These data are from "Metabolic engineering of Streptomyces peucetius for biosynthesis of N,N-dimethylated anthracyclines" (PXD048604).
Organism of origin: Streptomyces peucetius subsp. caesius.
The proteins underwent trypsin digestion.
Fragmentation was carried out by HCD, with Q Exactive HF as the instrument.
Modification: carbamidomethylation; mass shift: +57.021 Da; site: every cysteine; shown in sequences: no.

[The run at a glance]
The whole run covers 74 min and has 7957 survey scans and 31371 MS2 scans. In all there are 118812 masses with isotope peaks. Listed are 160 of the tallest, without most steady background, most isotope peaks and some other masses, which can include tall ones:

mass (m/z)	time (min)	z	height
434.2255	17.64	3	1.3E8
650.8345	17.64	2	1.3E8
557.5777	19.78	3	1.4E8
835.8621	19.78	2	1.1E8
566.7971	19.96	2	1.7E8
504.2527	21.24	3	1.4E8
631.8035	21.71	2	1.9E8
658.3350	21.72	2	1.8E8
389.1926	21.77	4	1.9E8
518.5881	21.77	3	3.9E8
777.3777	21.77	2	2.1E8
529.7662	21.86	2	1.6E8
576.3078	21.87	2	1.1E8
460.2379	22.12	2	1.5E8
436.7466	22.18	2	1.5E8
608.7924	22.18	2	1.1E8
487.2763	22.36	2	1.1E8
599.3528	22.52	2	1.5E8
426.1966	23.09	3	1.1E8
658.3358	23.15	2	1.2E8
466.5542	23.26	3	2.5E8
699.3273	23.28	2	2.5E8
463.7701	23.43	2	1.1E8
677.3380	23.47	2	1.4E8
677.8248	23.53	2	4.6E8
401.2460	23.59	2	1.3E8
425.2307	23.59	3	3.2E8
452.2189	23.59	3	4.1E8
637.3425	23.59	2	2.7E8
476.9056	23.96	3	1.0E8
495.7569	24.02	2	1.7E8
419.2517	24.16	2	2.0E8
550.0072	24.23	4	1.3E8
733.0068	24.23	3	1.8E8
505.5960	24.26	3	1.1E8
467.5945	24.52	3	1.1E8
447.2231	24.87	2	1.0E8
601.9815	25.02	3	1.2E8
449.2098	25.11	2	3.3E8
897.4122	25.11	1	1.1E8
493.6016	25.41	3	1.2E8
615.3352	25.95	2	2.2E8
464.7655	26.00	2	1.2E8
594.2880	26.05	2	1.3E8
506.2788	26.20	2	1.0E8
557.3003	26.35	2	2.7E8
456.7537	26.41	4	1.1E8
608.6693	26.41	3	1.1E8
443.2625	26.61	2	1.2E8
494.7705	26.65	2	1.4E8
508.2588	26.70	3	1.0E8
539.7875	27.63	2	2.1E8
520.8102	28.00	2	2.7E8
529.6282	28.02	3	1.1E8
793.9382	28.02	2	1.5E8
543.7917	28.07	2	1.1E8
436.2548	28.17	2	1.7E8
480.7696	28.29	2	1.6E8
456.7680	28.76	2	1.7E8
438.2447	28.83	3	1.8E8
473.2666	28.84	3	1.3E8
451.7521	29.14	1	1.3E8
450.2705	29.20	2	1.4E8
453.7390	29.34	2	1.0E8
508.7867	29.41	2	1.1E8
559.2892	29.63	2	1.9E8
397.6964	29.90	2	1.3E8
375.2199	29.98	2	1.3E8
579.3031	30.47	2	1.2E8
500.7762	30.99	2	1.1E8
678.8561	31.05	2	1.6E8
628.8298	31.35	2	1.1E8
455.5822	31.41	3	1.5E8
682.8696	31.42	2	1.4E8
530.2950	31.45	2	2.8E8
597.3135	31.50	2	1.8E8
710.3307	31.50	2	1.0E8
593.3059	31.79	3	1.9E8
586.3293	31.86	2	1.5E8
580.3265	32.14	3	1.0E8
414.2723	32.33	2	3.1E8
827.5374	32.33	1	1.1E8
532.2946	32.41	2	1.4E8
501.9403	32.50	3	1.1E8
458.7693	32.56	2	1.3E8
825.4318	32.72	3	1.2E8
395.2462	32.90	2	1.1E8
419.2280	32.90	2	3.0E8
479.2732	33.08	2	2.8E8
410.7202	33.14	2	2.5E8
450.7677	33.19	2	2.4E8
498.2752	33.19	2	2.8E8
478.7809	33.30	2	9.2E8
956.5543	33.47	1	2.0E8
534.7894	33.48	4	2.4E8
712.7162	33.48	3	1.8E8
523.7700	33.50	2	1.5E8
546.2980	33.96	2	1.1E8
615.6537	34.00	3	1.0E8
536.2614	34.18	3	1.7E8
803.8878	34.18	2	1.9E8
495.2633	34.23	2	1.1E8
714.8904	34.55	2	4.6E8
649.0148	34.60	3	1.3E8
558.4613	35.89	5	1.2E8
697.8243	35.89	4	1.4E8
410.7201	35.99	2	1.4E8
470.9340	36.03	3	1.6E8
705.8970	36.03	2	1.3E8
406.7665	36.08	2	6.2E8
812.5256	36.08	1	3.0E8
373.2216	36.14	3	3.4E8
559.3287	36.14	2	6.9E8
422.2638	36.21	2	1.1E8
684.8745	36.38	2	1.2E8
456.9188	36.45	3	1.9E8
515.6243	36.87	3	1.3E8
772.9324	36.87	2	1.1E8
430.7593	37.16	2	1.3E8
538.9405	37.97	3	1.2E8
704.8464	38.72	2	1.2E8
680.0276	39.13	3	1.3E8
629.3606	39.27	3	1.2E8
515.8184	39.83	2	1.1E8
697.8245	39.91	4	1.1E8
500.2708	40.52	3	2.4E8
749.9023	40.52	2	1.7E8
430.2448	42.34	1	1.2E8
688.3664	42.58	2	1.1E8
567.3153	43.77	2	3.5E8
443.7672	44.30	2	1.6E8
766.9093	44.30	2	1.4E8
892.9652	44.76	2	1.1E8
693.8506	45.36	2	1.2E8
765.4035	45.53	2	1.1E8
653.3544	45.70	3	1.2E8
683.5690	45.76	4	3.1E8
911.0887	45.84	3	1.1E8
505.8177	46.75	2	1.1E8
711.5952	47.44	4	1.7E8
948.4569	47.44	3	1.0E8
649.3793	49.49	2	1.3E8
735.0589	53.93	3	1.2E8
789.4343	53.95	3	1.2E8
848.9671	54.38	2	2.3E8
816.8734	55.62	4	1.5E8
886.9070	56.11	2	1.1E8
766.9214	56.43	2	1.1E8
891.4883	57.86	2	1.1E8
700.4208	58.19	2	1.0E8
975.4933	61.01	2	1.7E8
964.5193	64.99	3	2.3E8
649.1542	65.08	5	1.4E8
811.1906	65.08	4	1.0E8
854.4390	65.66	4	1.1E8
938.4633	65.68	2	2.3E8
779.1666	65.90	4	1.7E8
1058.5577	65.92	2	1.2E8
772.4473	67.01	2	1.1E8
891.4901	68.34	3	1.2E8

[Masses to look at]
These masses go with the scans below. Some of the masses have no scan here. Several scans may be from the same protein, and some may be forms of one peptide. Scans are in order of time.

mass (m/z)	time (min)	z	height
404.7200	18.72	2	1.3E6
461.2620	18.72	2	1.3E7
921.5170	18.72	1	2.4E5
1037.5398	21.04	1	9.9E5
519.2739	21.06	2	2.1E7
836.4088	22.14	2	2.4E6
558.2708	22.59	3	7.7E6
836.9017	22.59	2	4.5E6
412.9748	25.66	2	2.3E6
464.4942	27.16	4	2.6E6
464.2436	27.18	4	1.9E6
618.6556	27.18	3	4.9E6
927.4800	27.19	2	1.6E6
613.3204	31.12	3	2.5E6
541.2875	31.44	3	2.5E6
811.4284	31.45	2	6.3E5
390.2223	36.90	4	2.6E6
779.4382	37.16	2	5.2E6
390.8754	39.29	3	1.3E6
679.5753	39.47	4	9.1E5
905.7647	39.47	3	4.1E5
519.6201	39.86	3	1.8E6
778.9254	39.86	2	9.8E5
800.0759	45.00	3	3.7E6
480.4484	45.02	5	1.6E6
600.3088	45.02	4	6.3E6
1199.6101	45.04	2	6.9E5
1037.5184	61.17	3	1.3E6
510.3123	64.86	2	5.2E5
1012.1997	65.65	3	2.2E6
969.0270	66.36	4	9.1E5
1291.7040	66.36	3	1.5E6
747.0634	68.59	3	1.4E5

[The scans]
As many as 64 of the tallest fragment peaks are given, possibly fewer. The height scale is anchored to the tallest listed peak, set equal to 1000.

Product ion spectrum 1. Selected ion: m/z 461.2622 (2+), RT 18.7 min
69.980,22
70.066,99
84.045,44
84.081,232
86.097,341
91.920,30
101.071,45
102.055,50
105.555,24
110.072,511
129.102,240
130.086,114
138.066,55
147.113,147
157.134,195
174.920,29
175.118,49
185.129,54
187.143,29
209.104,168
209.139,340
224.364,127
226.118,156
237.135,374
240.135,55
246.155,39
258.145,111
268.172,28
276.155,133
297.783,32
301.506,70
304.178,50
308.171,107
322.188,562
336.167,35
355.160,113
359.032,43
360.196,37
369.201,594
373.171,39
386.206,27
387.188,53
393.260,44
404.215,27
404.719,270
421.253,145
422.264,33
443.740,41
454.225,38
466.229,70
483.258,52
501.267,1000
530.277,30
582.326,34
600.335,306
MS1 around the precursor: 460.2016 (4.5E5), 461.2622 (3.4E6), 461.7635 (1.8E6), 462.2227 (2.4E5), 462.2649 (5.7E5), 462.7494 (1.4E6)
Assignments:
m/z 147.113: y(1) +K
m/z 276.155: y(2) +E
m/z 404.215: y(3) +Q
m/z 501.267: y(4) +P
m/z 600.335: y(5) +V
m/z 369.201: y(6)^2 +H
m/z 404.719: y(7)^2 +A
m/z 185.129: b(2) +LA
m/z 322.188: b(3) +H
m/z 421.253: b(4) +V
m/z 129.102: y(1)-H2O
m/z 130.086: y(1)-NH3
m/z 258.145: y(2)-H2O
m/z 386.206: y(3)-H2O
m/z 387.188: y(3)-NH3
m/z 483.258: y(4)-H2O
m/z 582.326: y(5)-H2O
m/z 360.196: y(6)-H2O^2
m/z 304.178: b(3)-H2O
m/z 157.134: a(2)
m/z 393.260: a(4)
m/z 209.104: internal AH
m/z 209.139: internal HV-CO
m/z 226.118: internal PQ
m/z 237.135: internal HV
m/z 308.171: internal AHV
m/z 355.160: internal PQE
m/z 70.066: Imm-P
m/z 84.045: Imm-E-H2O
m/z 84.081: Imm-K-NH3
m/z 86.097: Imm-L/I
m/z 101.071: Imm-Q
m/z 102.055: Imm-E
m/z 110.072: Imm-H
Peptide: LAHVPQEK
ID confidence: 0.99

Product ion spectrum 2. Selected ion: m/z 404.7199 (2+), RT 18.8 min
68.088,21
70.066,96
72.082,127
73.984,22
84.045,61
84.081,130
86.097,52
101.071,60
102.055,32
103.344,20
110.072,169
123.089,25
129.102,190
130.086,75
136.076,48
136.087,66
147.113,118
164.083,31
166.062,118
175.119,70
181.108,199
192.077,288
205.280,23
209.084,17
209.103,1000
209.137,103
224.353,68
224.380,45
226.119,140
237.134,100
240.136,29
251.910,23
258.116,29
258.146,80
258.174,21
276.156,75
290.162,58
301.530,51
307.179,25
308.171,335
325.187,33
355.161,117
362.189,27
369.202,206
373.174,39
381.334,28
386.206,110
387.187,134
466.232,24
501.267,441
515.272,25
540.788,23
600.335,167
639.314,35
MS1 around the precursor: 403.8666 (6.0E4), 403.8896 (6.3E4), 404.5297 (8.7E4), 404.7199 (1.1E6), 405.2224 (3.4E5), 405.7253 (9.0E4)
Relative to scan 1, this peptide measures about 113.08 Da lighter. The two peak together, so the shorter may have broken off the longer in the ion source. The peaks in common include scan 1's y(1), y(2), y(4), y(5) and y(6)^2. Moved by the same mass: that scan's b(3) to 209.103 (b(2) here), b(4) to 308.171 (b(3) here).
Assignments:
m/z 147.113: y(1) +K
m/z 276.156: y(2) +E
m/z 501.267: y(4) +PQ
m/z 600.335: y(5) +V
m/z 369.202: y(6)^2 +H
m/z 209.103: b(2) +AH
m/z 308.171: b(3) +V
m/z 129.102: y(1)-H2O
m/z 130.086: y(1)-NH3
m/z 258.146: y(2)-H2O
m/z 386.206: y(3)-H2O
m/z 387.187: y(3)-NH3
m/z 290.162: b(3)-H2O
m/z 515.272: b(5)-H2O
m/z 181.108: a(2)
m/z 226.119: internal PQ
m/z 237.134: internal HV
m/z 325.187: internal VPQ
m/z 355.161: internal PQE
m/z 70.066: Imm-P
m/z 72.082: Imm-V
m/z 84.045: Imm-E-H2O
m/z 84.081: Imm-K-NH3
m/z 101.071: Imm-Q
m/z 102.055: Imm-E
m/z 110.072: Imm-H
Peptide: AHVPQEK
ID confidence: 0.99

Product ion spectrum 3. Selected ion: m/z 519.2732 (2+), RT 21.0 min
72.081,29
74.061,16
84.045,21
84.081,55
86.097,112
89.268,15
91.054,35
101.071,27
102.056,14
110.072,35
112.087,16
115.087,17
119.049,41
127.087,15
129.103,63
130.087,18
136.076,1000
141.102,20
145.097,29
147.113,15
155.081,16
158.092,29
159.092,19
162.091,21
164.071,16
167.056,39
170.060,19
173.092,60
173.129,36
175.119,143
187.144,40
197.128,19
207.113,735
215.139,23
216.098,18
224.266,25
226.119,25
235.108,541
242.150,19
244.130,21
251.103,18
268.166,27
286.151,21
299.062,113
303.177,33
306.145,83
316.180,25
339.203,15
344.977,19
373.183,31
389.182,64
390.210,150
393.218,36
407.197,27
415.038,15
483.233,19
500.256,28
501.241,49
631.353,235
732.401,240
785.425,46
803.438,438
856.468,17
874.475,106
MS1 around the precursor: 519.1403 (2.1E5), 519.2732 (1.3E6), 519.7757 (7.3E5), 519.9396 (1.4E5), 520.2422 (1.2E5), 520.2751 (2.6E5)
Assignments:
m/z 175.119: y(1) +R
m/z 303.177: y(2) +Q
m/z 390.210: y(3) +S
m/z 631.353: y(5) +IQ
m/z 316.180: y(5)^2
m/z 732.401: y(6) +T
m/z 803.438: y(7) +A
m/z 874.475: y(8) +A
m/z 235.108: b(2) +YA
m/z 306.145: b(3) +A
m/z 407.197: b(4) +T
m/z 158.092: y(1)-NH3
m/z 286.151: y(2)-NH3
m/z 373.183: y(3)-NH3
m/z 500.256: y(4)-H2O
m/z 501.241: y(4)-NH3
m/z 785.425: y(7)-H2O
m/z 393.218: y(7)-H2O^2
m/z 856.468: y(8)-H2O
m/z 389.182: b(4)-H2O
m/z 207.113: a(2)
m/z 145.097: internal AT-CO
m/z 155.081: internal AT-H2O
m/z 173.092: internal AT
m/z 187.144: internal TI-CO
m/z 197.128: internal TI-H2O
m/z 215.139: internal TI
m/z 216.098: internal QS
m/z 226.119: internal AAT-H2O
m/z 242.150: internal IQ
m/z 244.130: internal AAT
m/z 74.061: Imm-T
m/z 84.045: Imm-Q-NH3
m/z 86.097: Imm-L/I
m/z 101.071: Imm-Q
m/z 112.087: Imm-R-NH3
m/z 136.076: Imm-Y
Peptide: YAATIQSQR
ID confidence: 0.99

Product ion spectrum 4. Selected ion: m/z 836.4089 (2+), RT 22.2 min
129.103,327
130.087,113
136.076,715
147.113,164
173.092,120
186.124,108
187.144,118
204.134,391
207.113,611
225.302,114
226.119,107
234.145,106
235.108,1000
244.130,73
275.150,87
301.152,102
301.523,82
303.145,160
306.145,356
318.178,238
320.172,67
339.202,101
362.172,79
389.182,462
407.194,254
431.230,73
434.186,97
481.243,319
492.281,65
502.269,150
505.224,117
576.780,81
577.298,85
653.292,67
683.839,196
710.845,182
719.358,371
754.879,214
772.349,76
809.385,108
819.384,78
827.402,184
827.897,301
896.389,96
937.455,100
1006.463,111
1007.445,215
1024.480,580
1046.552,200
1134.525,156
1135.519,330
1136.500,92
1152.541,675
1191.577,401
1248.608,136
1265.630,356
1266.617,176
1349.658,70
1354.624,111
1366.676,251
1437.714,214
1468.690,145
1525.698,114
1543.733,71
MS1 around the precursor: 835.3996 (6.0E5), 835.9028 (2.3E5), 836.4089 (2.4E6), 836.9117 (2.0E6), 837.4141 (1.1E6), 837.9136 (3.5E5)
Against scan 3, this peptide measures about 634.27 Da heavier. The peaks in common include scan 3's b(2), b(3) and b(4). Moved by the same mass: that scan's y(1) to 809.385 (y(7) here), y(2) to 937.455 (y(8) here), y(3) to 1024.480 (y(9) here), y(5) to 1265.630 (y(11) here), y(6) to 1366.676 (y(12) here).
Assignments:
m/z 147.113: y(1) +K
m/z 204.134: y(2) +G
m/z 318.178: y(3) +N
m/z 481.243: y(4) +Y
m/z 653.292: y(6) +GD
m/z 809.385: y(7) +R
m/z 937.455: y(8) +Q
m/z 1024.480: y(9) +S
m/z 1152.541: y(10) +Q
m/z 576.780: y(10)^2
m/z 1265.630: y(11) +I
m/z 1366.676: y(12) +T
m/z 683.839: y(12)^2
m/z 1437.714: y(13) +A
m/z 719.358: y(13)^2
m/z 754.879: y(14)^2 +A
m/z 235.108: b(2) +YA
m/z 306.145: b(3) +A
m/z 407.194: b(4) +T
m/z 1191.577: b(11)
m/z 1354.624: b(12) +Y
m/z 1468.690: b(13) +N
m/z 1525.698: b(14) +G
m/z 129.103: y(1)-H2O
m/z 130.087: y(1)-NH3
m/z 186.124: y(2)-H2O
m/z 301.152: y(3)-NH3
m/z 1006.463: y(9)-H2O
m/z 1007.445: y(9)-NH3
m/z 1134.525: y(10)-H2O
m/z 1135.519: y(10)-NH3
m/z 1248.608: y(11)-NH3
m/z 1349.658: y(12)-NH3
m/z 710.845: y(13)-NH3^2
m/z 389.182: b(4)-H2O
m/z 502.269: b(5)-H2O
m/z 207.113: a(2)
m/z 827.402: precursor-H2O^2
m/z 827.897: precursor-NH3^2
m/z 173.092: internal AT
m/z 226.119: internal AAT-H2O
m/z 244.130: internal AAT
m/z 136.076: Imm-Y
Peptide: YAATIQSQRGDYNGK
ID confidence: 0.99

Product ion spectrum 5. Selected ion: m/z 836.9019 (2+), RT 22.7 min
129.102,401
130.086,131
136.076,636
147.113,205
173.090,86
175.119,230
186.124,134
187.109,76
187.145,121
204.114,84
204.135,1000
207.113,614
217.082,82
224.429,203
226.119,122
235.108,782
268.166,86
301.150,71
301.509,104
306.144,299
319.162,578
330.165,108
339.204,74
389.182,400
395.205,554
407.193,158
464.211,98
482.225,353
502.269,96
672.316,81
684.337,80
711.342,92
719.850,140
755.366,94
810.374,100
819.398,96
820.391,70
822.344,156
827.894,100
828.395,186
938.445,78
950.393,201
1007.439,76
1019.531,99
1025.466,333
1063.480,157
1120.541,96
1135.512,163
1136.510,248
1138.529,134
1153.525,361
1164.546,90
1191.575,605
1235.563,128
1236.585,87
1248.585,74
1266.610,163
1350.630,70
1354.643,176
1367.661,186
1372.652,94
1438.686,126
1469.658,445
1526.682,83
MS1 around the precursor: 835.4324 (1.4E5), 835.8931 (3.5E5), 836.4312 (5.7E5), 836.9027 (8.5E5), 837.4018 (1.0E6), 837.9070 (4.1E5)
Compared with scan 4, this peptide measures about 0.99 Da heavier. Shared peaks include scan 4's b(2), b(3), b(4), b(11), b(12), y(1) and y(2). Moved by the same mass: that scan's b(13) to 1469.658, b(14) to 1526.682, y(3) to 319.162, y(4) to 482.225, y(7) to 810.374.
Assignments:
m/z 147.113: y(1) +K
m/z 204.135: y(2) +G
m/z 319.162: y(3) +N(deam)
m/z 482.225: y(4) +Y
m/z 810.374: y(7) +RGD
m/z 1025.466: y(9) +SQ
m/z 1153.525: y(10) +Q
m/z 1266.610: y(11) +I
m/z 1367.661: y(12) +T
m/z 684.337: y(12)^2
m/z 1438.686: y(13) +A
m/z 719.850: y(13)^2
m/z 755.366: y(14)^2 +A
m/z 235.108: b(2) +YA
m/z 306.144: b(3) +A
m/z 407.193: b(4) +T
m/z 1019.531: b(9)
m/z 1191.575: b(11) +GD
m/z 1354.643: b(12) +Y
m/z 1469.658: b(13) +N(deam)
m/z 1526.682: b(14) +G
m/z 129.102: y(1)-H2O
m/z 130.086: y(1)-NH3
m/z 186.124: y(2)-H2O
m/z 187.109: y(2)-NH3
m/z 301.150: y(3)-H2O
m/z 1135.512: y(10)-H2O
m/z 1350.630: y(12)-NH3
m/z 711.342: y(13)-NH3^2
m/z 389.182: b(4)-H2O
m/z 502.269: b(5)-H2O
m/z 207.113: a(2)
m/z 827.894: precursor-H2O^2
m/z 828.395: precursor-NH3^2
m/z 136.076: Imm-Y
Peptide: YAATIQSQRGDYN(deam)GK
ID confidence: 0.99

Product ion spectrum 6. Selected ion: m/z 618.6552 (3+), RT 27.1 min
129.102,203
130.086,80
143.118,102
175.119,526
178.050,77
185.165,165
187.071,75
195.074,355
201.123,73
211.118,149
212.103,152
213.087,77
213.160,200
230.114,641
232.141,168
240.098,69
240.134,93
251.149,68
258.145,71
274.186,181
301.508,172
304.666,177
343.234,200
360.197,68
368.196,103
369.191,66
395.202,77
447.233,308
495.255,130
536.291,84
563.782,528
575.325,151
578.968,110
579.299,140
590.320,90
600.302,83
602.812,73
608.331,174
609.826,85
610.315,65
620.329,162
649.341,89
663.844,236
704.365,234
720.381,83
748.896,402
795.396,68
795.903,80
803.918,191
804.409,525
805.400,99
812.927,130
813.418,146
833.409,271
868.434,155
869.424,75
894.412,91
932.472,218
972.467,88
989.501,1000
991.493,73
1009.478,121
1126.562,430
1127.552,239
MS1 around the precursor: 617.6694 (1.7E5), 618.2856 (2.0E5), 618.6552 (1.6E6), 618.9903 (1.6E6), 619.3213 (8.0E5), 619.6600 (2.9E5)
Assignments:
m/z 175.119: y(1) +R
m/z 232.141: y(2) +G
m/z 360.197: y(3) +Q
m/z 447.233: y(4) +S
m/z 575.325: y(5) +K
m/z 704.365: y(6) +E
m/z 833.409: y(7) +E
m/z 932.472: y(8) +V
m/z 989.501: y(9) +G
m/z 495.255: y(9)^2
m/z 1126.562: y(10) +H
m/z 563.782: y(10)^2
m/z 620.329: y(11)^2 +L
m/z 663.844: y(12)^2 +S
m/z 720.381: y(13)^2 +L
m/z 748.896: y(14)^2 +G
m/z 812.927: y(15)^2 +Q
m/z 230.114: b(2) +TQ
m/z 972.467: y(9)-NH3
m/z 803.918: y(15)-H2O^2
m/z 804.409: y(15)-NH3^2
m/z 868.434: y(16)-NH3^2
m/z 212.103: b(2)-H2O
m/z 213.087: b(2)-NH3
m/z 201.123: internal LS
m/z 240.134: internal EK-H2O
m/z 251.149: internal LH
m/z 258.145: internal EK
m/z 395.202: internal SLHG
Peptide: TQQGLSLHGVEEKSQGR
ID confidence: 0.99

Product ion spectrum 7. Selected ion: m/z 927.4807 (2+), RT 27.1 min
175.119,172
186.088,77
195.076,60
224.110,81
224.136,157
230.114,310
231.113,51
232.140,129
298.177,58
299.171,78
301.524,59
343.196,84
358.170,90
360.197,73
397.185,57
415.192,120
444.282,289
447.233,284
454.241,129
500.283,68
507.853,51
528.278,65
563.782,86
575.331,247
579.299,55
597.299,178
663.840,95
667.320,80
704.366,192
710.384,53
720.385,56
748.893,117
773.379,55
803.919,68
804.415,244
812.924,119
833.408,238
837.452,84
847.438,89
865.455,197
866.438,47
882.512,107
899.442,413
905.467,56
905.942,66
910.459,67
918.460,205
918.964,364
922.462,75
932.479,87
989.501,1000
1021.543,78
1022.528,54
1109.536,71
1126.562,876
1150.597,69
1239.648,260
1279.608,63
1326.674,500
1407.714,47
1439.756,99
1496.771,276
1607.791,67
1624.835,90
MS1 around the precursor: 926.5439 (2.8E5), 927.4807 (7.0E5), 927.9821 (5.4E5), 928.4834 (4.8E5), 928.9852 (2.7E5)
Same neutral mass as scan 6, at another charge and at about the same time. The peaks in common include scan 6's y(8), y(9), y(10), y(10)^2, y(12)^2, y(13)^2, y(14)^2 and y(15)^2.
Assignments:
m/z 175.119: y(1) +R
m/z 232.140: y(2) +G
m/z 360.197: y(3) +Q
m/z 447.233: y(4) +S
m/z 575.331: y(5) +K
m/z 704.366: y(6) +E
m/z 833.408: y(7) +E
m/z 932.479: y(8) +V
m/z 989.501: y(9) +G
m/z 1126.562: y(10) +H
m/z 563.782: y(10)^2
m/z 1239.648: y(11) +L
m/z 1326.674: y(12) +S
m/z 663.840: y(12)^2
m/z 1439.756: y(13) +L
m/z 720.385: y(13)^2
m/z 1496.771: y(14) +G
m/z 748.893: y(14)^2
m/z 1624.835: y(15) +Q
m/z 812.924: y(15)^2
m/z 230.114: b(2) +TQ
m/z 358.170: b(3) +Q
m/z 415.192: b(4) +G
m/z 528.278: b(5) +L
m/z 865.455: b(8) +SLH
m/z 922.462: b(9) +G
m/z 1021.543: b(10) +V
m/z 1150.597: b(11) +E
m/z 1279.608: b(12) +E
m/z 1407.714: b(13) +K
m/z 1109.536: y(10)-NH3
m/z 1607.791: y(15)-NH3
m/z 803.919: y(15)-H2O^2
m/z 804.415: y(15)-NH3^2
m/z 397.185: b(4)-H2O
m/z 597.299: b(6)-H2O
m/z 710.384: b(7)-H2O
m/z 847.438: b(8)-H2O
m/z 500.283: a(5)
m/z 837.452: a(8)
m/z 918.460: precursor-H2O^2
m/z 918.964: precursor-NH3^2
m/z 186.088: internal QG
m/z 299.171: internal QGL
Peptide: TQQGLSLHGVEEKSQGR
ID confidence: 0.99

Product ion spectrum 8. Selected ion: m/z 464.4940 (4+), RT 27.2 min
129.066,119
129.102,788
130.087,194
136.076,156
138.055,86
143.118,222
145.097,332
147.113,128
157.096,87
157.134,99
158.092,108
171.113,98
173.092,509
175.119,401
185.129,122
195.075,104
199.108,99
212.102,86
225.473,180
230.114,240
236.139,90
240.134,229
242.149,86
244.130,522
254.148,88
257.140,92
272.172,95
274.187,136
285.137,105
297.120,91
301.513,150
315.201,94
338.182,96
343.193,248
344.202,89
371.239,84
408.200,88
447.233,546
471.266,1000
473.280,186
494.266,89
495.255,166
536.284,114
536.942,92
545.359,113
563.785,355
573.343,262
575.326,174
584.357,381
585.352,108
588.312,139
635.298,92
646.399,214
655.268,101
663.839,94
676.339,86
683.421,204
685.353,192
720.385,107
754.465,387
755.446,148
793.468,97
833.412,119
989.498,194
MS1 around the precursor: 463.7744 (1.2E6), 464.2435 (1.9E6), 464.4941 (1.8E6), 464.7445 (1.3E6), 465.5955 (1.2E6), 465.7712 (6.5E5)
Assignments:
m/z 175.119: y(1) +R
m/z 447.233: y(4) +SQG
m/z 575.326: y(5) +K
m/z 833.412: y(7) +EE
m/z 989.498: y(9) +GV
m/z 495.255: y(9)^2
m/z 563.785: y(10)^2 +H
m/z 663.839: y(12)^2 +SL
m/z 720.385: y(13)^2 +L
m/z 230.114: b(2) +TQ
m/z 158.092: y(1)-NH3
m/z 408.200: y(7)-H2O^2
m/z 212.102: b(2)-H2O
m/z 338.182: internal SLH
Peptide: TQQGLSLHGVEEKSQGR via the M+1 peak
ID confidence: 0.99

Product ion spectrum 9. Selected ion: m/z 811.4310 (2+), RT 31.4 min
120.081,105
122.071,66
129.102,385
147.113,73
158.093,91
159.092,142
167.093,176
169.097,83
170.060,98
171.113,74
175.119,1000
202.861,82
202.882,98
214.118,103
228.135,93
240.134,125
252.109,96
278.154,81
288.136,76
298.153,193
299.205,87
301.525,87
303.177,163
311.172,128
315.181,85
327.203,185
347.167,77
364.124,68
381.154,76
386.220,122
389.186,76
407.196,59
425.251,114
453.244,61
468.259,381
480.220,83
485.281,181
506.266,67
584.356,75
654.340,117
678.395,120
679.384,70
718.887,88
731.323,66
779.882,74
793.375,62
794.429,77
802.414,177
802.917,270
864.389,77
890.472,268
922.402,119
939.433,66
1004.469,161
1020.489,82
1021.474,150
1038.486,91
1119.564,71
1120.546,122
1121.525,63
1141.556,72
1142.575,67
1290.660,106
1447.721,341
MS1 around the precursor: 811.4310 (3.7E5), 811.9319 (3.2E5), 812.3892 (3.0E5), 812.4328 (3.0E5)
Assignments:
m/z 175.119: y(1) +R
m/z 347.167: y(3) +GD
m/z 939.433: y(8)
m/z 1038.486: y(9) +V
m/z 654.340: y(12)^2 +AVV
m/z 315.181: b(2) +WK
m/z 386.220: b(3) +A
m/z 485.281: b(4) +V
m/z 584.356: b(5) +V
m/z 1119.564: b(10)
m/z 1447.721: b(13) +RGD
m/z 158.093: y(1)-NH3
m/z 864.389: y(7)-H2O
m/z 922.402: y(8)-NH3
m/z 1020.489: y(9)-H2O
m/z 1021.474: y(9)-NH3
m/z 1120.546: y(10)-NH3
m/z 1290.660: y(12)-NH3
m/z 298.153: b(2)-NH3
m/z 468.259: b(4)-NH3
m/z 802.414: precursor-H2O^2
m/z 802.917: precursor-NH3^2
m/z 171.113: internal AV
m/z 299.205: internal KAV
m/z 159.092: Imm-W
Peptide: WKAVVVGSYERGDR
ID confidence: 0.99

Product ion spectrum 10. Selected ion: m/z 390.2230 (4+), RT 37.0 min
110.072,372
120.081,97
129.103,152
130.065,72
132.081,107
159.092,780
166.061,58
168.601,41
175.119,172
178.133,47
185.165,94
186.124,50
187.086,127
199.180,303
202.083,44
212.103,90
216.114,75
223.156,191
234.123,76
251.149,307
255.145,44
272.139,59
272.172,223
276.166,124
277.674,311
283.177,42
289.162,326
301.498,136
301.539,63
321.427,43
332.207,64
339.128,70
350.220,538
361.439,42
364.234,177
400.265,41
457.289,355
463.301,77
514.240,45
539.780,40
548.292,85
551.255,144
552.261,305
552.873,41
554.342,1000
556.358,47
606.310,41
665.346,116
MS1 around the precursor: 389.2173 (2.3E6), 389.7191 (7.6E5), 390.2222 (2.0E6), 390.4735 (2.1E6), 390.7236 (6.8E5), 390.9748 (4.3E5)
Assignments:
m/z 175.119: y(1) +R
m/z 272.172: y(2) +P
m/z 400.265: y(3) +K
m/z 457.289: y(4) +G
m/z 554.342: y(5) +P
m/z 277.674: y(5)^2
m/z 548.292: y(10)^2
m/z 350.220: b(3) +VIH
m/z 463.301: b(4) +I
m/z 255.145: y(2)-NH3
m/z 539.780: y(10)-NH3^2
m/z 332.207: b(3)-H2O
m/z 185.165: a(2)
m/z 186.124: internal GK
m/z 202.083: internal NS
m/z 212.103: internal PN
m/z 223.156: internal IH-CO
m/z 251.149: internal IH
m/z 283.177: internal PGK
m/z 364.234: internal IHI
m/z 110.072: Imm-H
m/z 159.092: Imm-W
Peptide: VIHIPNSGWPGKPR
ID confidence: 0.99

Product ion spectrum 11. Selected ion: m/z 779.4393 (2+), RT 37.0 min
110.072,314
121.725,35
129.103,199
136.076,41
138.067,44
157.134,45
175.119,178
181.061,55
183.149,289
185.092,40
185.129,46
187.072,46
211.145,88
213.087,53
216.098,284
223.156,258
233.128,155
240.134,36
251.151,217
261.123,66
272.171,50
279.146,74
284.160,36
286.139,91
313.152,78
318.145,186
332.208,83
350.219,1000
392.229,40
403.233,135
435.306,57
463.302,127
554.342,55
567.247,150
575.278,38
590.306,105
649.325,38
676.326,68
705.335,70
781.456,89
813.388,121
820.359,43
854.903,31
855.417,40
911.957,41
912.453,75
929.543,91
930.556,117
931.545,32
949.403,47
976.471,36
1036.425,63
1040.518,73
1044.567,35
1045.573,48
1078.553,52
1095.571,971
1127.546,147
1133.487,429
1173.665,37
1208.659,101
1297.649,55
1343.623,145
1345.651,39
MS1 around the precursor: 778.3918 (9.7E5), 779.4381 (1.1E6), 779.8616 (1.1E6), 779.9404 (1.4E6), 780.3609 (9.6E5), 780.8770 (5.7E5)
The same neutral mass as scan 10, in a different charge state and at about the same time. Recurring here: that scan's b(3), b(4), y(1), y(2) and y(5).
Assignments:
m/z 175.119: y(1) +R
m/z 272.171: y(2) +P
m/z 554.342: y(5) +PGK
m/z 1095.571: y(10)
m/z 1208.659: y(11) +I
m/z 350.219: b(3) +VIH
m/z 463.302: b(4) +I
m/z 1078.553: y(10)-NH3
m/z 332.208: b(3)-H2O
m/z 435.306: a(4)
m/z 110.072: Imm-H
Peptide: VIHIPNSGWPGKPR
ID confidence: 0.90

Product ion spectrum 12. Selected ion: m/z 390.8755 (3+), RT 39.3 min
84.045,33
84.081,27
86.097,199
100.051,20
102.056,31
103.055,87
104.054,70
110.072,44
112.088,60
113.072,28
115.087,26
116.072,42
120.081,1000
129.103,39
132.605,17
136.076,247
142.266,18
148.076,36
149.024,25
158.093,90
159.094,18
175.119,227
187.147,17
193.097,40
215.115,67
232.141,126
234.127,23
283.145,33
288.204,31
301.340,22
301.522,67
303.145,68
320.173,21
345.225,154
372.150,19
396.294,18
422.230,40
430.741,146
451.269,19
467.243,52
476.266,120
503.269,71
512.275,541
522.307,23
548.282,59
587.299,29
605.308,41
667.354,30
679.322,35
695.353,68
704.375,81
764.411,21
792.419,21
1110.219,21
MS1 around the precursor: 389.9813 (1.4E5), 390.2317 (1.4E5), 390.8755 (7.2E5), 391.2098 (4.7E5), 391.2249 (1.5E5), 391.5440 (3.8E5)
Assignments:
m/z 175.119: y(1) +R
m/z 232.141: y(2) +G
m/z 345.225: y(3) +L
m/z 476.266: y(4) +M
m/z 605.308: y(5) +E
m/z 704.375: y(6) +V
m/z 430.741: y(7)^2 +R
m/z 512.275: y(8)^2 +Y
m/z 467.243: b(3) +FYR
m/z 234.127: b(3)^2
m/z 695.353: b(5) +VE
m/z 158.093: y(1)-NH3
m/z 215.115: y(2)-NH3
m/z 587.299: y(5)-H2O
m/z 422.230: y(7)-NH3^2
m/z 503.269: y(8)-H2O^2
m/z 283.145: a(2)
m/z 667.354: a(5)
m/z 320.173: internal YR
m/z 548.282: internal YRVE
m/z 84.045: Imm-E-H2O
m/z 86.097: Imm-L/I
m/z 102.056: Imm-E
m/z 104.054: Imm-M
m/z 112.088: Imm-R-NH3
m/z 120.081: Imm-F
m/z 136.076: Imm-Y
Peptide: FYRVEMLGR
ID confidence: 0.99

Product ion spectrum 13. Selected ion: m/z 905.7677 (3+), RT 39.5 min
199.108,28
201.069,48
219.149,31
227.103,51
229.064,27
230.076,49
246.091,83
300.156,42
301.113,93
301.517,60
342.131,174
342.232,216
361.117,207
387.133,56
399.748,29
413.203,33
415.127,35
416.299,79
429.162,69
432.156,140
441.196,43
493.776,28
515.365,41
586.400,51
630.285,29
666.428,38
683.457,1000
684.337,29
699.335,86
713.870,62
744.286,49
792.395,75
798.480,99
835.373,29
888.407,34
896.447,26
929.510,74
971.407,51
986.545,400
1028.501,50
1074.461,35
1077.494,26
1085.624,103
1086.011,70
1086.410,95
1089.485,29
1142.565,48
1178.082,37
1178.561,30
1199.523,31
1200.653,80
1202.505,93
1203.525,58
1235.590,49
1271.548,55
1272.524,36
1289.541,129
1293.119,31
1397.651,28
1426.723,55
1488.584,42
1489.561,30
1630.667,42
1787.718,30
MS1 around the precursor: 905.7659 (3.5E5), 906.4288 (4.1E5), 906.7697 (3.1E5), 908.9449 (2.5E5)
Assignments:
m/z 416.299: y(3) +LKR
m/z 515.365: y(4) +V
m/z 586.400: y(5) +A
m/z 683.457: y(6) +P
m/z 342.232: y(6)^2
m/z 798.480: y(7) +D
m/z 399.748: y(7)^2
m/z 929.510: y(8) +M
m/z 986.545: y(9) +G
m/z 493.776: y(9)^2
m/z 1085.624: y(10) +V
m/z 1200.653: y(11) +D
m/z 1426.723: y(13) +PE
m/z 713.870: y(13)^2
m/z 1028.501: y(18)^2
m/z 1086.011: y(19)^2 +D
m/z 1142.565: y(20)^2 +I
m/z 1178.082: y(21)^2 +A
m/z 1235.590: y(22)^2 +D
m/z 246.091: b(2) +MN
m/z 361.117: b(3) +D
m/z 432.156: b(4) +A
m/z 1074.461: b(9)
m/z 1202.505: b(10) +Q
m/z 1289.541: b(11) +S
m/z 1630.667: b(14) +PED
m/z 666.428: y(6)-NH3
m/z 1077.494: y(19)-NH3^2
m/z 229.064: b(2)-NH3
m/z 415.127: b(4)-NH3
m/z 1271.548: b(11)-H2O
m/z 1272.524: b(11)-NH3
m/z 199.108: internal PE-CO
m/z 227.103: internal PE
m/z 230.076: internal ND
m/z 300.156: internal DAI
m/z 301.113: internal NDA
m/z 342.131: internal PED
m/z 429.162: internal SPED
m/z 441.196: internal PEDV
Peptide: MNDAIDEREQSPEDVGMDPAVLKR
ID confidence: 0.99

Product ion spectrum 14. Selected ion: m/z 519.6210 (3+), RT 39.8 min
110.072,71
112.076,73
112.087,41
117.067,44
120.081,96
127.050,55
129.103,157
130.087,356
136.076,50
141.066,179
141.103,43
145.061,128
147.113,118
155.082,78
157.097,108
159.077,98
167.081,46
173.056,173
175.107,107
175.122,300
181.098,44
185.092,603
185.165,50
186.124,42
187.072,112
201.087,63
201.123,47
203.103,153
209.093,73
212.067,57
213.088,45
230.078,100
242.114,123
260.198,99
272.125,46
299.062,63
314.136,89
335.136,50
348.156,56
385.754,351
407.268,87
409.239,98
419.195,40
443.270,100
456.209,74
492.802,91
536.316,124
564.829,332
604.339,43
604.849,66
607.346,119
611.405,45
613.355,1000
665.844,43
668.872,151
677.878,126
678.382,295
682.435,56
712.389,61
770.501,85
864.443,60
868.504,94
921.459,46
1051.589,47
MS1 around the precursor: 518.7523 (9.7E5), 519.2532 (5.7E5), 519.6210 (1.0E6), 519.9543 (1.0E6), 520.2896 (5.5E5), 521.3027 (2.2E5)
Assignments:
m/z 175.122: y(1) +R
m/z 770.501: y(7)
m/z 385.754: y(7)^2
m/z 443.270: y(8)^2 +D
m/z 492.802: y(9)^2 +V
m/z 536.316: y(10)^2 +S
m/z 564.829: y(11)^2 +G
m/z 613.355: y(12)^2 +P
m/z 409.239: y(12)^3
m/z 677.878: y(13)^2 +E
m/z 203.103: b(2) +TT
m/z 611.405: y(5)-NH3
m/z 682.435: y(6)-NH3
m/z 868.504: y(8)-NH3
m/z 668.872: y(13)-H2O^2
m/z 185.092: b(2)-H2O
m/z 314.136: b(3)-H2O
m/z 175.107: a(2)
m/z 117.067: internal GS-CO
m/z 127.050: internal GS-H2O
m/z 145.061: internal GS
m/z 155.082: internal PG
m/z 159.077: internal DA-CO
m/z 187.072: internal DA
m/z 242.114: internal PGS
m/z 456.209: internal PGSVD
m/z 112.087: Imm-R-NH3
Peptide: TTEPGSVDAAALLRR
ID confidence: 0.99

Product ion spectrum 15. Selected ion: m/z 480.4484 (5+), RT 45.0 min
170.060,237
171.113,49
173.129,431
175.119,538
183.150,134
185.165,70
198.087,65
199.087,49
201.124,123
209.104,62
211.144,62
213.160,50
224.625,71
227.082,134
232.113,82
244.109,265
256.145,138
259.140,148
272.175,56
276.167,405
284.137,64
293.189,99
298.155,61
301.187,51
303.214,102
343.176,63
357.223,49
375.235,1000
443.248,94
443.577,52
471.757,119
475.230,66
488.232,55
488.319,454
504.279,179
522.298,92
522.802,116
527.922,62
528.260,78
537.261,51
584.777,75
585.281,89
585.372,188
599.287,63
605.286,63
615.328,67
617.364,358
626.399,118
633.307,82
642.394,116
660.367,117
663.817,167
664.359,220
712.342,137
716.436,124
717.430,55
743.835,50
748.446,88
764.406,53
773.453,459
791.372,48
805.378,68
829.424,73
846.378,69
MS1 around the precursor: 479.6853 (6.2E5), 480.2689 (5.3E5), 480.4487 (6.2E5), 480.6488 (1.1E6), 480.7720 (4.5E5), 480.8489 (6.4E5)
Assignments:
m/z 175.119: y(1) +R
m/z 276.167: y(2) +T
m/z 375.235: y(3) +V
m/z 488.319: y(4) +L
m/z 585.372: y(5) +P
m/z 293.189: y(5)^2
m/z 642.394: y(6) +G
m/z 599.287: b(12)^2
m/z 663.817: b(13)^2 +E
m/z 712.342: b(14)^2 +P
m/z 475.230: b(14)^3
m/z 805.378: b(15)^2 +W
m/z 537.261: b(15)^3
m/z 605.286: b(17)^3 +FG
m/z 259.140: y(2)-NH3
m/z 357.223: y(3)-H2O
m/z 198.087: b(3)-H2O
m/z 171.113: internal GI
m/z 173.129: internal SI-CO
m/z 183.150: internal PL-CO
m/z 185.165: internal LV-CO
m/z 201.124: internal SI
m/z 209.104: internal AH
m/z 211.144: internal PL
m/z 213.160: internal LV
m/z 488.232: internal PWFG
m/z 585.281: internal PWFGP
Peptide: GTGIAHSIHEGHEPWFGPLVTR
ID confidence: 0.90

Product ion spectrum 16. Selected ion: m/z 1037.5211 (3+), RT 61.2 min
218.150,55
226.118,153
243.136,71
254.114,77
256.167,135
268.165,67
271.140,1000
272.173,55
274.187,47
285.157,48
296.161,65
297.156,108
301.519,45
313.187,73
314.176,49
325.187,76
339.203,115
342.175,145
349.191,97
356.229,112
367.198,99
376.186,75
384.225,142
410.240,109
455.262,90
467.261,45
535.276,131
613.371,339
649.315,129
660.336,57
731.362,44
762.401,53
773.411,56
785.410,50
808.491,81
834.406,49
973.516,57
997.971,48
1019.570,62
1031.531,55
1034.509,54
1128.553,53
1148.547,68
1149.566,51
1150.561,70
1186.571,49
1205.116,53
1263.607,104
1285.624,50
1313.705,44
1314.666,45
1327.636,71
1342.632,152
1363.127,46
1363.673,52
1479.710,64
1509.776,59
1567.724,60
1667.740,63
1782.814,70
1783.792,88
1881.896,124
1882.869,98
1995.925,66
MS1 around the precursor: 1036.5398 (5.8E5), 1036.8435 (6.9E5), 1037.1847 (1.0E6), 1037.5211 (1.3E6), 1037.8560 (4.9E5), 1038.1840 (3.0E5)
Assignments:
m/z 218.150: y(2) +AK
m/z 349.191: y(3) +M
m/z 535.276: y(4) +W
m/z 649.315: y(5) +N
m/z 762.401: y(6) +L
m/z 1034.509: y(9) +SNA
m/z 1148.547: y(10) +N
m/z 1285.624: y(11) +H
m/z 1342.632: y(12) +G
m/z 1479.710: y(13) +H
m/z 1667.740: y(15) +TS
m/z 834.406: y(15)^2
m/z 1782.814: y(16) +D
m/z 1881.896: y(17) +V
m/z 997.971: y(18)^2 +I
m/z 1263.607: y(23)^2
m/z 1327.636: y(25)^2 +GA
m/z 271.140: b(3) +AQA
m/z 384.225: b(4) +L
m/z 455.262: b(5) +A
m/z 254.114: b(3)-NH3
m/z 367.198: b(4)-NH3
m/z 356.229: a(4)
m/z 256.167: internal ALA
m/z 285.157: internal GAGV
m/z 313.187: internal QAL
m/z 376.186: internal DFL
Peptide: AQALAGAGVDFLIVDTSHGHNSNALNWMAK via the M+2 peak
ID confidence: 0.99

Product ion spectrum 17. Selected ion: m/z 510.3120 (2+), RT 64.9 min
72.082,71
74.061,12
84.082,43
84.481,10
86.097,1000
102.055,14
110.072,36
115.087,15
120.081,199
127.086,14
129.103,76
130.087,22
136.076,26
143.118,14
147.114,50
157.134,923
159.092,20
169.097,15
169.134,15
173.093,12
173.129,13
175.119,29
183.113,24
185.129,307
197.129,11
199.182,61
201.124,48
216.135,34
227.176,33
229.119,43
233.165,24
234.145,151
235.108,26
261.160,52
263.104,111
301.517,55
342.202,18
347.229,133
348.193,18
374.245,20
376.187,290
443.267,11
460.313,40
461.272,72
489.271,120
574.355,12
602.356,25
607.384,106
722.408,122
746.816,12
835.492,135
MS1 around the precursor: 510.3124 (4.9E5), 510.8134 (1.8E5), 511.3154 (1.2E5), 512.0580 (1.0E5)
Assignments:
m/z 147.114: y(1) +K
m/z 234.145: y(2) +S
m/z 347.229: y(3) +I
m/z 460.313: y(4) +L
m/z 607.384: y(5) +F
m/z 722.408: y(6) +D
m/z 835.492: y(7) +L
m/z 185.129: b(2) +AL
m/z 129.103: y(1)-H2O
m/z 130.087: y(1)-NH3
m/z 216.135: y(2)-H2O
m/z 157.134: a(2)
m/z 173.129: internal IS-CO
m/z 183.113: internal IS-H2O
m/z 199.182: internal LL-CO
m/z 201.124: internal IS
m/z 227.176: internal LL
m/z 229.119: internal LD
m/z 233.165: internal FL-CO
m/z 235.108: internal DF-CO
m/z 261.160: internal FL
m/z 263.104: internal DF
m/z 342.202: internal LLD
m/z 374.245: internal FLI
m/z 376.187: internal LDF
m/z 489.271: internal LLDF
m/z 84.082: Imm-K-NH3
m/z 86.097: Imm-L/I
m/z 120.081: Imm-F
Peptide: ALLDFLISK
ID confidence: 0.99

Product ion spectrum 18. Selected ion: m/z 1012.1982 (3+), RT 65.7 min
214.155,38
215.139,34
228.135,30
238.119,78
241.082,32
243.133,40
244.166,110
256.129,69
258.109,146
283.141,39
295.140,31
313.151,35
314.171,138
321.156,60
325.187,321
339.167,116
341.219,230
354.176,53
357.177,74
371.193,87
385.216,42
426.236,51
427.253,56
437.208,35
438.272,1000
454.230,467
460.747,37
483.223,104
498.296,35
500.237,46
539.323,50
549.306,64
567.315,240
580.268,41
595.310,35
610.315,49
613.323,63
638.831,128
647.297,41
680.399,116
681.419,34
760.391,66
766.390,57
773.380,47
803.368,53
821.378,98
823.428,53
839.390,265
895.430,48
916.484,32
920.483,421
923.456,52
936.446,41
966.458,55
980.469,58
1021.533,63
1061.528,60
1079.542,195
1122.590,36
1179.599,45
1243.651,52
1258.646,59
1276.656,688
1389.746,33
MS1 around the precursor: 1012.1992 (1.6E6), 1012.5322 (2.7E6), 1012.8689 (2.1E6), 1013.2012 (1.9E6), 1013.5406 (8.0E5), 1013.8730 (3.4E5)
Assignments:
m/z 244.166: y(2) +PK
m/z 341.219: y(3) +P
m/z 438.272: y(4) +P
m/z 567.315: y(5) +E
m/z 823.428: y(9)
m/z 920.483: y(10) +P
m/z 460.747: y(10)^2
m/z 1021.533: y(11) +T
m/z 1122.590: y(12) +T
m/z 1179.599: y(13) +G
m/z 1276.656: y(14) +P
m/z 638.831: y(14)^2
m/z 1389.746: y(15) +L
m/z 314.171: b(3) +LAE
m/z 427.253: b(4) +L
m/z 498.296: b(5) +A
m/z 613.323: b(6) +D
m/z 760.391: b(7) +F
m/z 923.456: b(8) +Y
m/z 980.469: b(9) +G
m/z 1079.542: b(10) +V
m/z 549.306: y(5)-H2O
m/z 1258.646: y(14)-H2O
m/z 595.310: b(6)-H2O
m/z 1061.528: b(10)-H2O
m/z 215.139: internal EL-CO
m/z 228.135: internal VQ
m/z 238.119: internal PGT-H2O
m/z 243.133: internal EL
m/z 256.129: internal PGT
m/z 258.109: internal QE
m/z 283.141: internal PGGA
m/z 313.151: internal TPGG
m/z 325.187: internal PVQ
m/z 339.167: internal VQE-H2O
m/z 354.176: internal PGGAA
m/z 357.177: internal VQE
m/z 371.193: internal QEL
m/z 454.230: internal PVQE
m/z 483.223: internal PGGAAE
m/z 680.399: internal PVQELL
Peptide: LAELADFYGVPVQELLPGTTPGGAAEPPPK
ID confidence: 0.99

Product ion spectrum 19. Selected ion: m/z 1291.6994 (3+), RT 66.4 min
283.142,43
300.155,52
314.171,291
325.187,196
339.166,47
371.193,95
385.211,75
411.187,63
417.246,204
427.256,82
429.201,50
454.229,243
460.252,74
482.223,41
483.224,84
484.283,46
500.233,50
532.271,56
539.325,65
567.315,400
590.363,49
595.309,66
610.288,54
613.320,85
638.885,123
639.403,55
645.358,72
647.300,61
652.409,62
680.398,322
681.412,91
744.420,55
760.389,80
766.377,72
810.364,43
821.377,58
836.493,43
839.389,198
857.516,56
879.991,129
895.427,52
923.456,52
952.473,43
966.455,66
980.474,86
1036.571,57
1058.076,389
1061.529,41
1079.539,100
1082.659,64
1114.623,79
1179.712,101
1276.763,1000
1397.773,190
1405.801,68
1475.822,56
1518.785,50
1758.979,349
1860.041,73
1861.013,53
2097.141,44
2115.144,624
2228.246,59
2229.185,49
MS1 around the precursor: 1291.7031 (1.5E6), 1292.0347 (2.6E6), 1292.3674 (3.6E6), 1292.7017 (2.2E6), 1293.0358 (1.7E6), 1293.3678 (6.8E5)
Against scan 18, the neutral mass is about 838.50 Da heavier. Shared peaks include scan 18's b(3), b(4), b(6), b(7), b(8), b(9) and b(10). Moved by the same mass: scan 18's y(2) to 1082.659 (y(9) here), y(3) to 1179.712 (y(10) here), y(4) to 1276.763 (y(11) here), y(5) to 1405.801 (y(12) here), y(10) to 1758.979 (y(17) here).
Assignments:
m/z 417.246: y(3) +LER
m/z 532.271: y(4) +D
m/z 645.358: y(5) +L
m/z 744.420: y(6) +V
m/z 857.516: y(7) +L
m/z 1082.659: y(9) +PK
m/z 1179.712: y(10) +P
m/z 590.363: y(10)^2
m/z 1276.763: y(11) +P
m/z 638.885: y(11)^2
m/z 1405.801: y(12) +E
m/z 1758.979: y(17)
m/z 879.991: y(17)^2
m/z 1860.041: y(18) +T
m/z 2115.144: y(21) +PGT
m/z 1058.076: y(21)^2
m/z 2228.246: y(22) +L
m/z 1114.623: y(22)^2
m/z 1397.773: y(27)^2
m/z 1475.822: y(29)^2 +GV
m/z 314.171: b(3) +LAE
m/z 427.256: b(4) +L
m/z 613.320: b(6) +AD
m/z 760.389: b(7) +F
m/z 923.456: b(8) +Y
m/z 980.474: b(9) +G
m/z 1079.539: b(10) +V
m/z 2097.141: y(21)-H2O
m/z 595.309: b(6)-H2O
m/z 1061.529: b(10)-H2O
m/z 952.473: a(9)
m/z 283.142: internal PGGA
m/z 300.155: internal LAD
m/z 325.187: internal PVQ
m/z 371.193: internal QEL
m/z 385.211: internal AELA
m/z 429.201: internal ELAD
m/z 454.229: internal PVQE
m/z 483.224: internal PGGAAE
m/z 567.315: internal PVQEL
m/z 680.398: internal PVQELL
Peptide: LAELADFYGVPVQELLPGTTPGGAAEPPPKLVLDLER
ID confidence: 0.99

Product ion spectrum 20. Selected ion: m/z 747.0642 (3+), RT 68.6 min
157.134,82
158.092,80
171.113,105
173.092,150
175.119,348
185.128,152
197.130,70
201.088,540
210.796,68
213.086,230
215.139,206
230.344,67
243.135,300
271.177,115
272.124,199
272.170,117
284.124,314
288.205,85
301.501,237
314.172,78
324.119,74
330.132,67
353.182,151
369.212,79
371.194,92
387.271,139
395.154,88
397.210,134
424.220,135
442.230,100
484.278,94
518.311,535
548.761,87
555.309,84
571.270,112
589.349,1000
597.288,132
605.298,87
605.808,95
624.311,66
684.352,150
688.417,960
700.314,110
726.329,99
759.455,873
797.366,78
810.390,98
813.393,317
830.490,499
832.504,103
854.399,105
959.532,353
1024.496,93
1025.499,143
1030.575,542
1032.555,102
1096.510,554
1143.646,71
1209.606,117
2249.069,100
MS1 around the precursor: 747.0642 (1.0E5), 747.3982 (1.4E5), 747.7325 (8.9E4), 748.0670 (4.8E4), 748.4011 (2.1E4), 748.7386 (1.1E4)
Assignments:
m/z 175.119: y(1) +R
m/z 288.205: y(2) +L
m/z 387.271: y(3) +V
m/z 518.311: y(4) +M
m/z 589.349: y(5) +A
m/z 688.417: y(6) +V
m/z 759.455: y(7) +A
m/z 830.490: y(8) +A
m/z 959.532: y(9) +E
m/z 1030.575: y(10) +A
m/z 1143.646: y(11) +I
m/z 243.135: b(2) +IE
m/z 484.278: b(5) +LGA
m/z 555.309: b(6) +A
m/z 684.352: b(7) +E
m/z 813.393: b(8) +E
m/z 1025.499: b(10) +PD
m/z 1096.510: b(11) +A
m/z 1209.606: b(12) +I
m/z 158.092: y(1)-NH3
m/z 271.177: y(2)-NH3
m/z 215.139: a(2)
m/z 157.134: internal AI-CO
m/z 171.113: internal LG
m/z 173.092: internal AE-CO
m/z 185.128: internal AI
m/z 201.088: internal AE
m/z 213.086: internal PD
m/z 272.124: internal AAE
m/z 284.124: internal PDA
m/z 314.172: internal IAE
m/z 330.132: internal AEE
m/z 371.194: internal ELGA
m/z 397.210: internal PDAI
m/z 597.288: internal PDAIAE
Peptide: IELGAAEEPDAIAEAAVAMVLR
ID confidence: 0.99

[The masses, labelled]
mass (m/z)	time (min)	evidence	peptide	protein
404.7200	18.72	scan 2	AHVPQEK	bldD
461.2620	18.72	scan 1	LAHVPQEK	bldD
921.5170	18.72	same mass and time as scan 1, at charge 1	LAHVPQEK	bldD
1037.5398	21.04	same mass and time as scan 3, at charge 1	YAATIQSQR	bldD
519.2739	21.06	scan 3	YAATIQSQR	bldD
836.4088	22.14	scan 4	YAATIQSQRGDYNGK	bldD
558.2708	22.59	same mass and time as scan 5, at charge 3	YAATIQSQRGDYN(deam)GK	bldD
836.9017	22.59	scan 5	YAATIQSQRGDYN(deam)GK	bldD
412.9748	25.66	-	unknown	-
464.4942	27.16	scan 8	TQQGLSLHGVEEKSQGR via the M+1 peak	bldD
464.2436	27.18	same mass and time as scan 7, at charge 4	TQQGLSLHGVEEKSQGR	bldD
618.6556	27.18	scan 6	TQQGLSLHGVEEKSQGR	bldD
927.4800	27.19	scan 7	TQQGLSLHGVEEKSQGR	bldD
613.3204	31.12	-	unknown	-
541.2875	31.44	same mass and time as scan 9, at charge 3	WKAVVVGSYERGDR	bldD
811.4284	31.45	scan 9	WKAVVVGSYERGDR	bldD
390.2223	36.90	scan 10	VIHIPNSGWPGKPR	Glycosyltransferase (A0ABY6I7Y7)
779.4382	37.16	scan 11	VIHIPNSGWPGKPR	Glycosyltransferase (A0ABY6I7Y7)
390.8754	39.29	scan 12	FYRVEMLGR	Glycosyltransferase (A0ABY6I7Y7)
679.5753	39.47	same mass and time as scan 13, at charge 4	MNDAIDEREQSPEDVGMDPAVLKR	-
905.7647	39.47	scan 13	MNDAIDEREQSPEDVGMDPAVLKR	-
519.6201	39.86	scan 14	TTEPGSVDAAALLRR	-
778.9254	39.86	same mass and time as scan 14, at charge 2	TTEPGSVDAAALLRR	-
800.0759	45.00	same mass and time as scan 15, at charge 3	GTGIAHSIHEGHEPWFGPLVTR	-
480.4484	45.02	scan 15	GTGIAHSIHEGHEPWFGPLVTR	-
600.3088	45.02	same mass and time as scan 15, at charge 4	GTGIAHSIHEGHEPWFGPLVTR	-
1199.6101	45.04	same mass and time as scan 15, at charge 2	GTGIAHSIHEGHEPWFGPLVTR	-
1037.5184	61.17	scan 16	AQALAGAGVDFLIVDTSHGHNSNALNWMAK via the M+2 peak	-
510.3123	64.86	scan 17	ALLDFLISK	-
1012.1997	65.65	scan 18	LAELADFYGVPVQELLPGTTPGGAAEPPPK	bldD
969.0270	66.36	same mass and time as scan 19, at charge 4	LAELADFYGVPVQELLPGTTPGGAAEPPPKLVLDLER	bldD
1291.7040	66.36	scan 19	LAELADFYGVPVQELLPGTTPGGAAEPPPKLVLDLER	bldD
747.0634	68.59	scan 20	IELGAAEEPDAIAEAAVAMVLR	-

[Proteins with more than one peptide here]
- Scans 1, 2, 3, 4, 5, 6, 7, 8, 9, 18 and 19: 8 peptides of Transcriptional regulator BldD (bldD, A0ABY6I274). These scans cover residues 18-48, 55-99 and 106-120 of its 166 residues.
- Scans 10, 11 and 12: 2 peptides of Glycosyltransferase (OGH68_11745, A0ABY6I7Y7). These scans cover residues 64-77 and 251-259 of its 691 residues.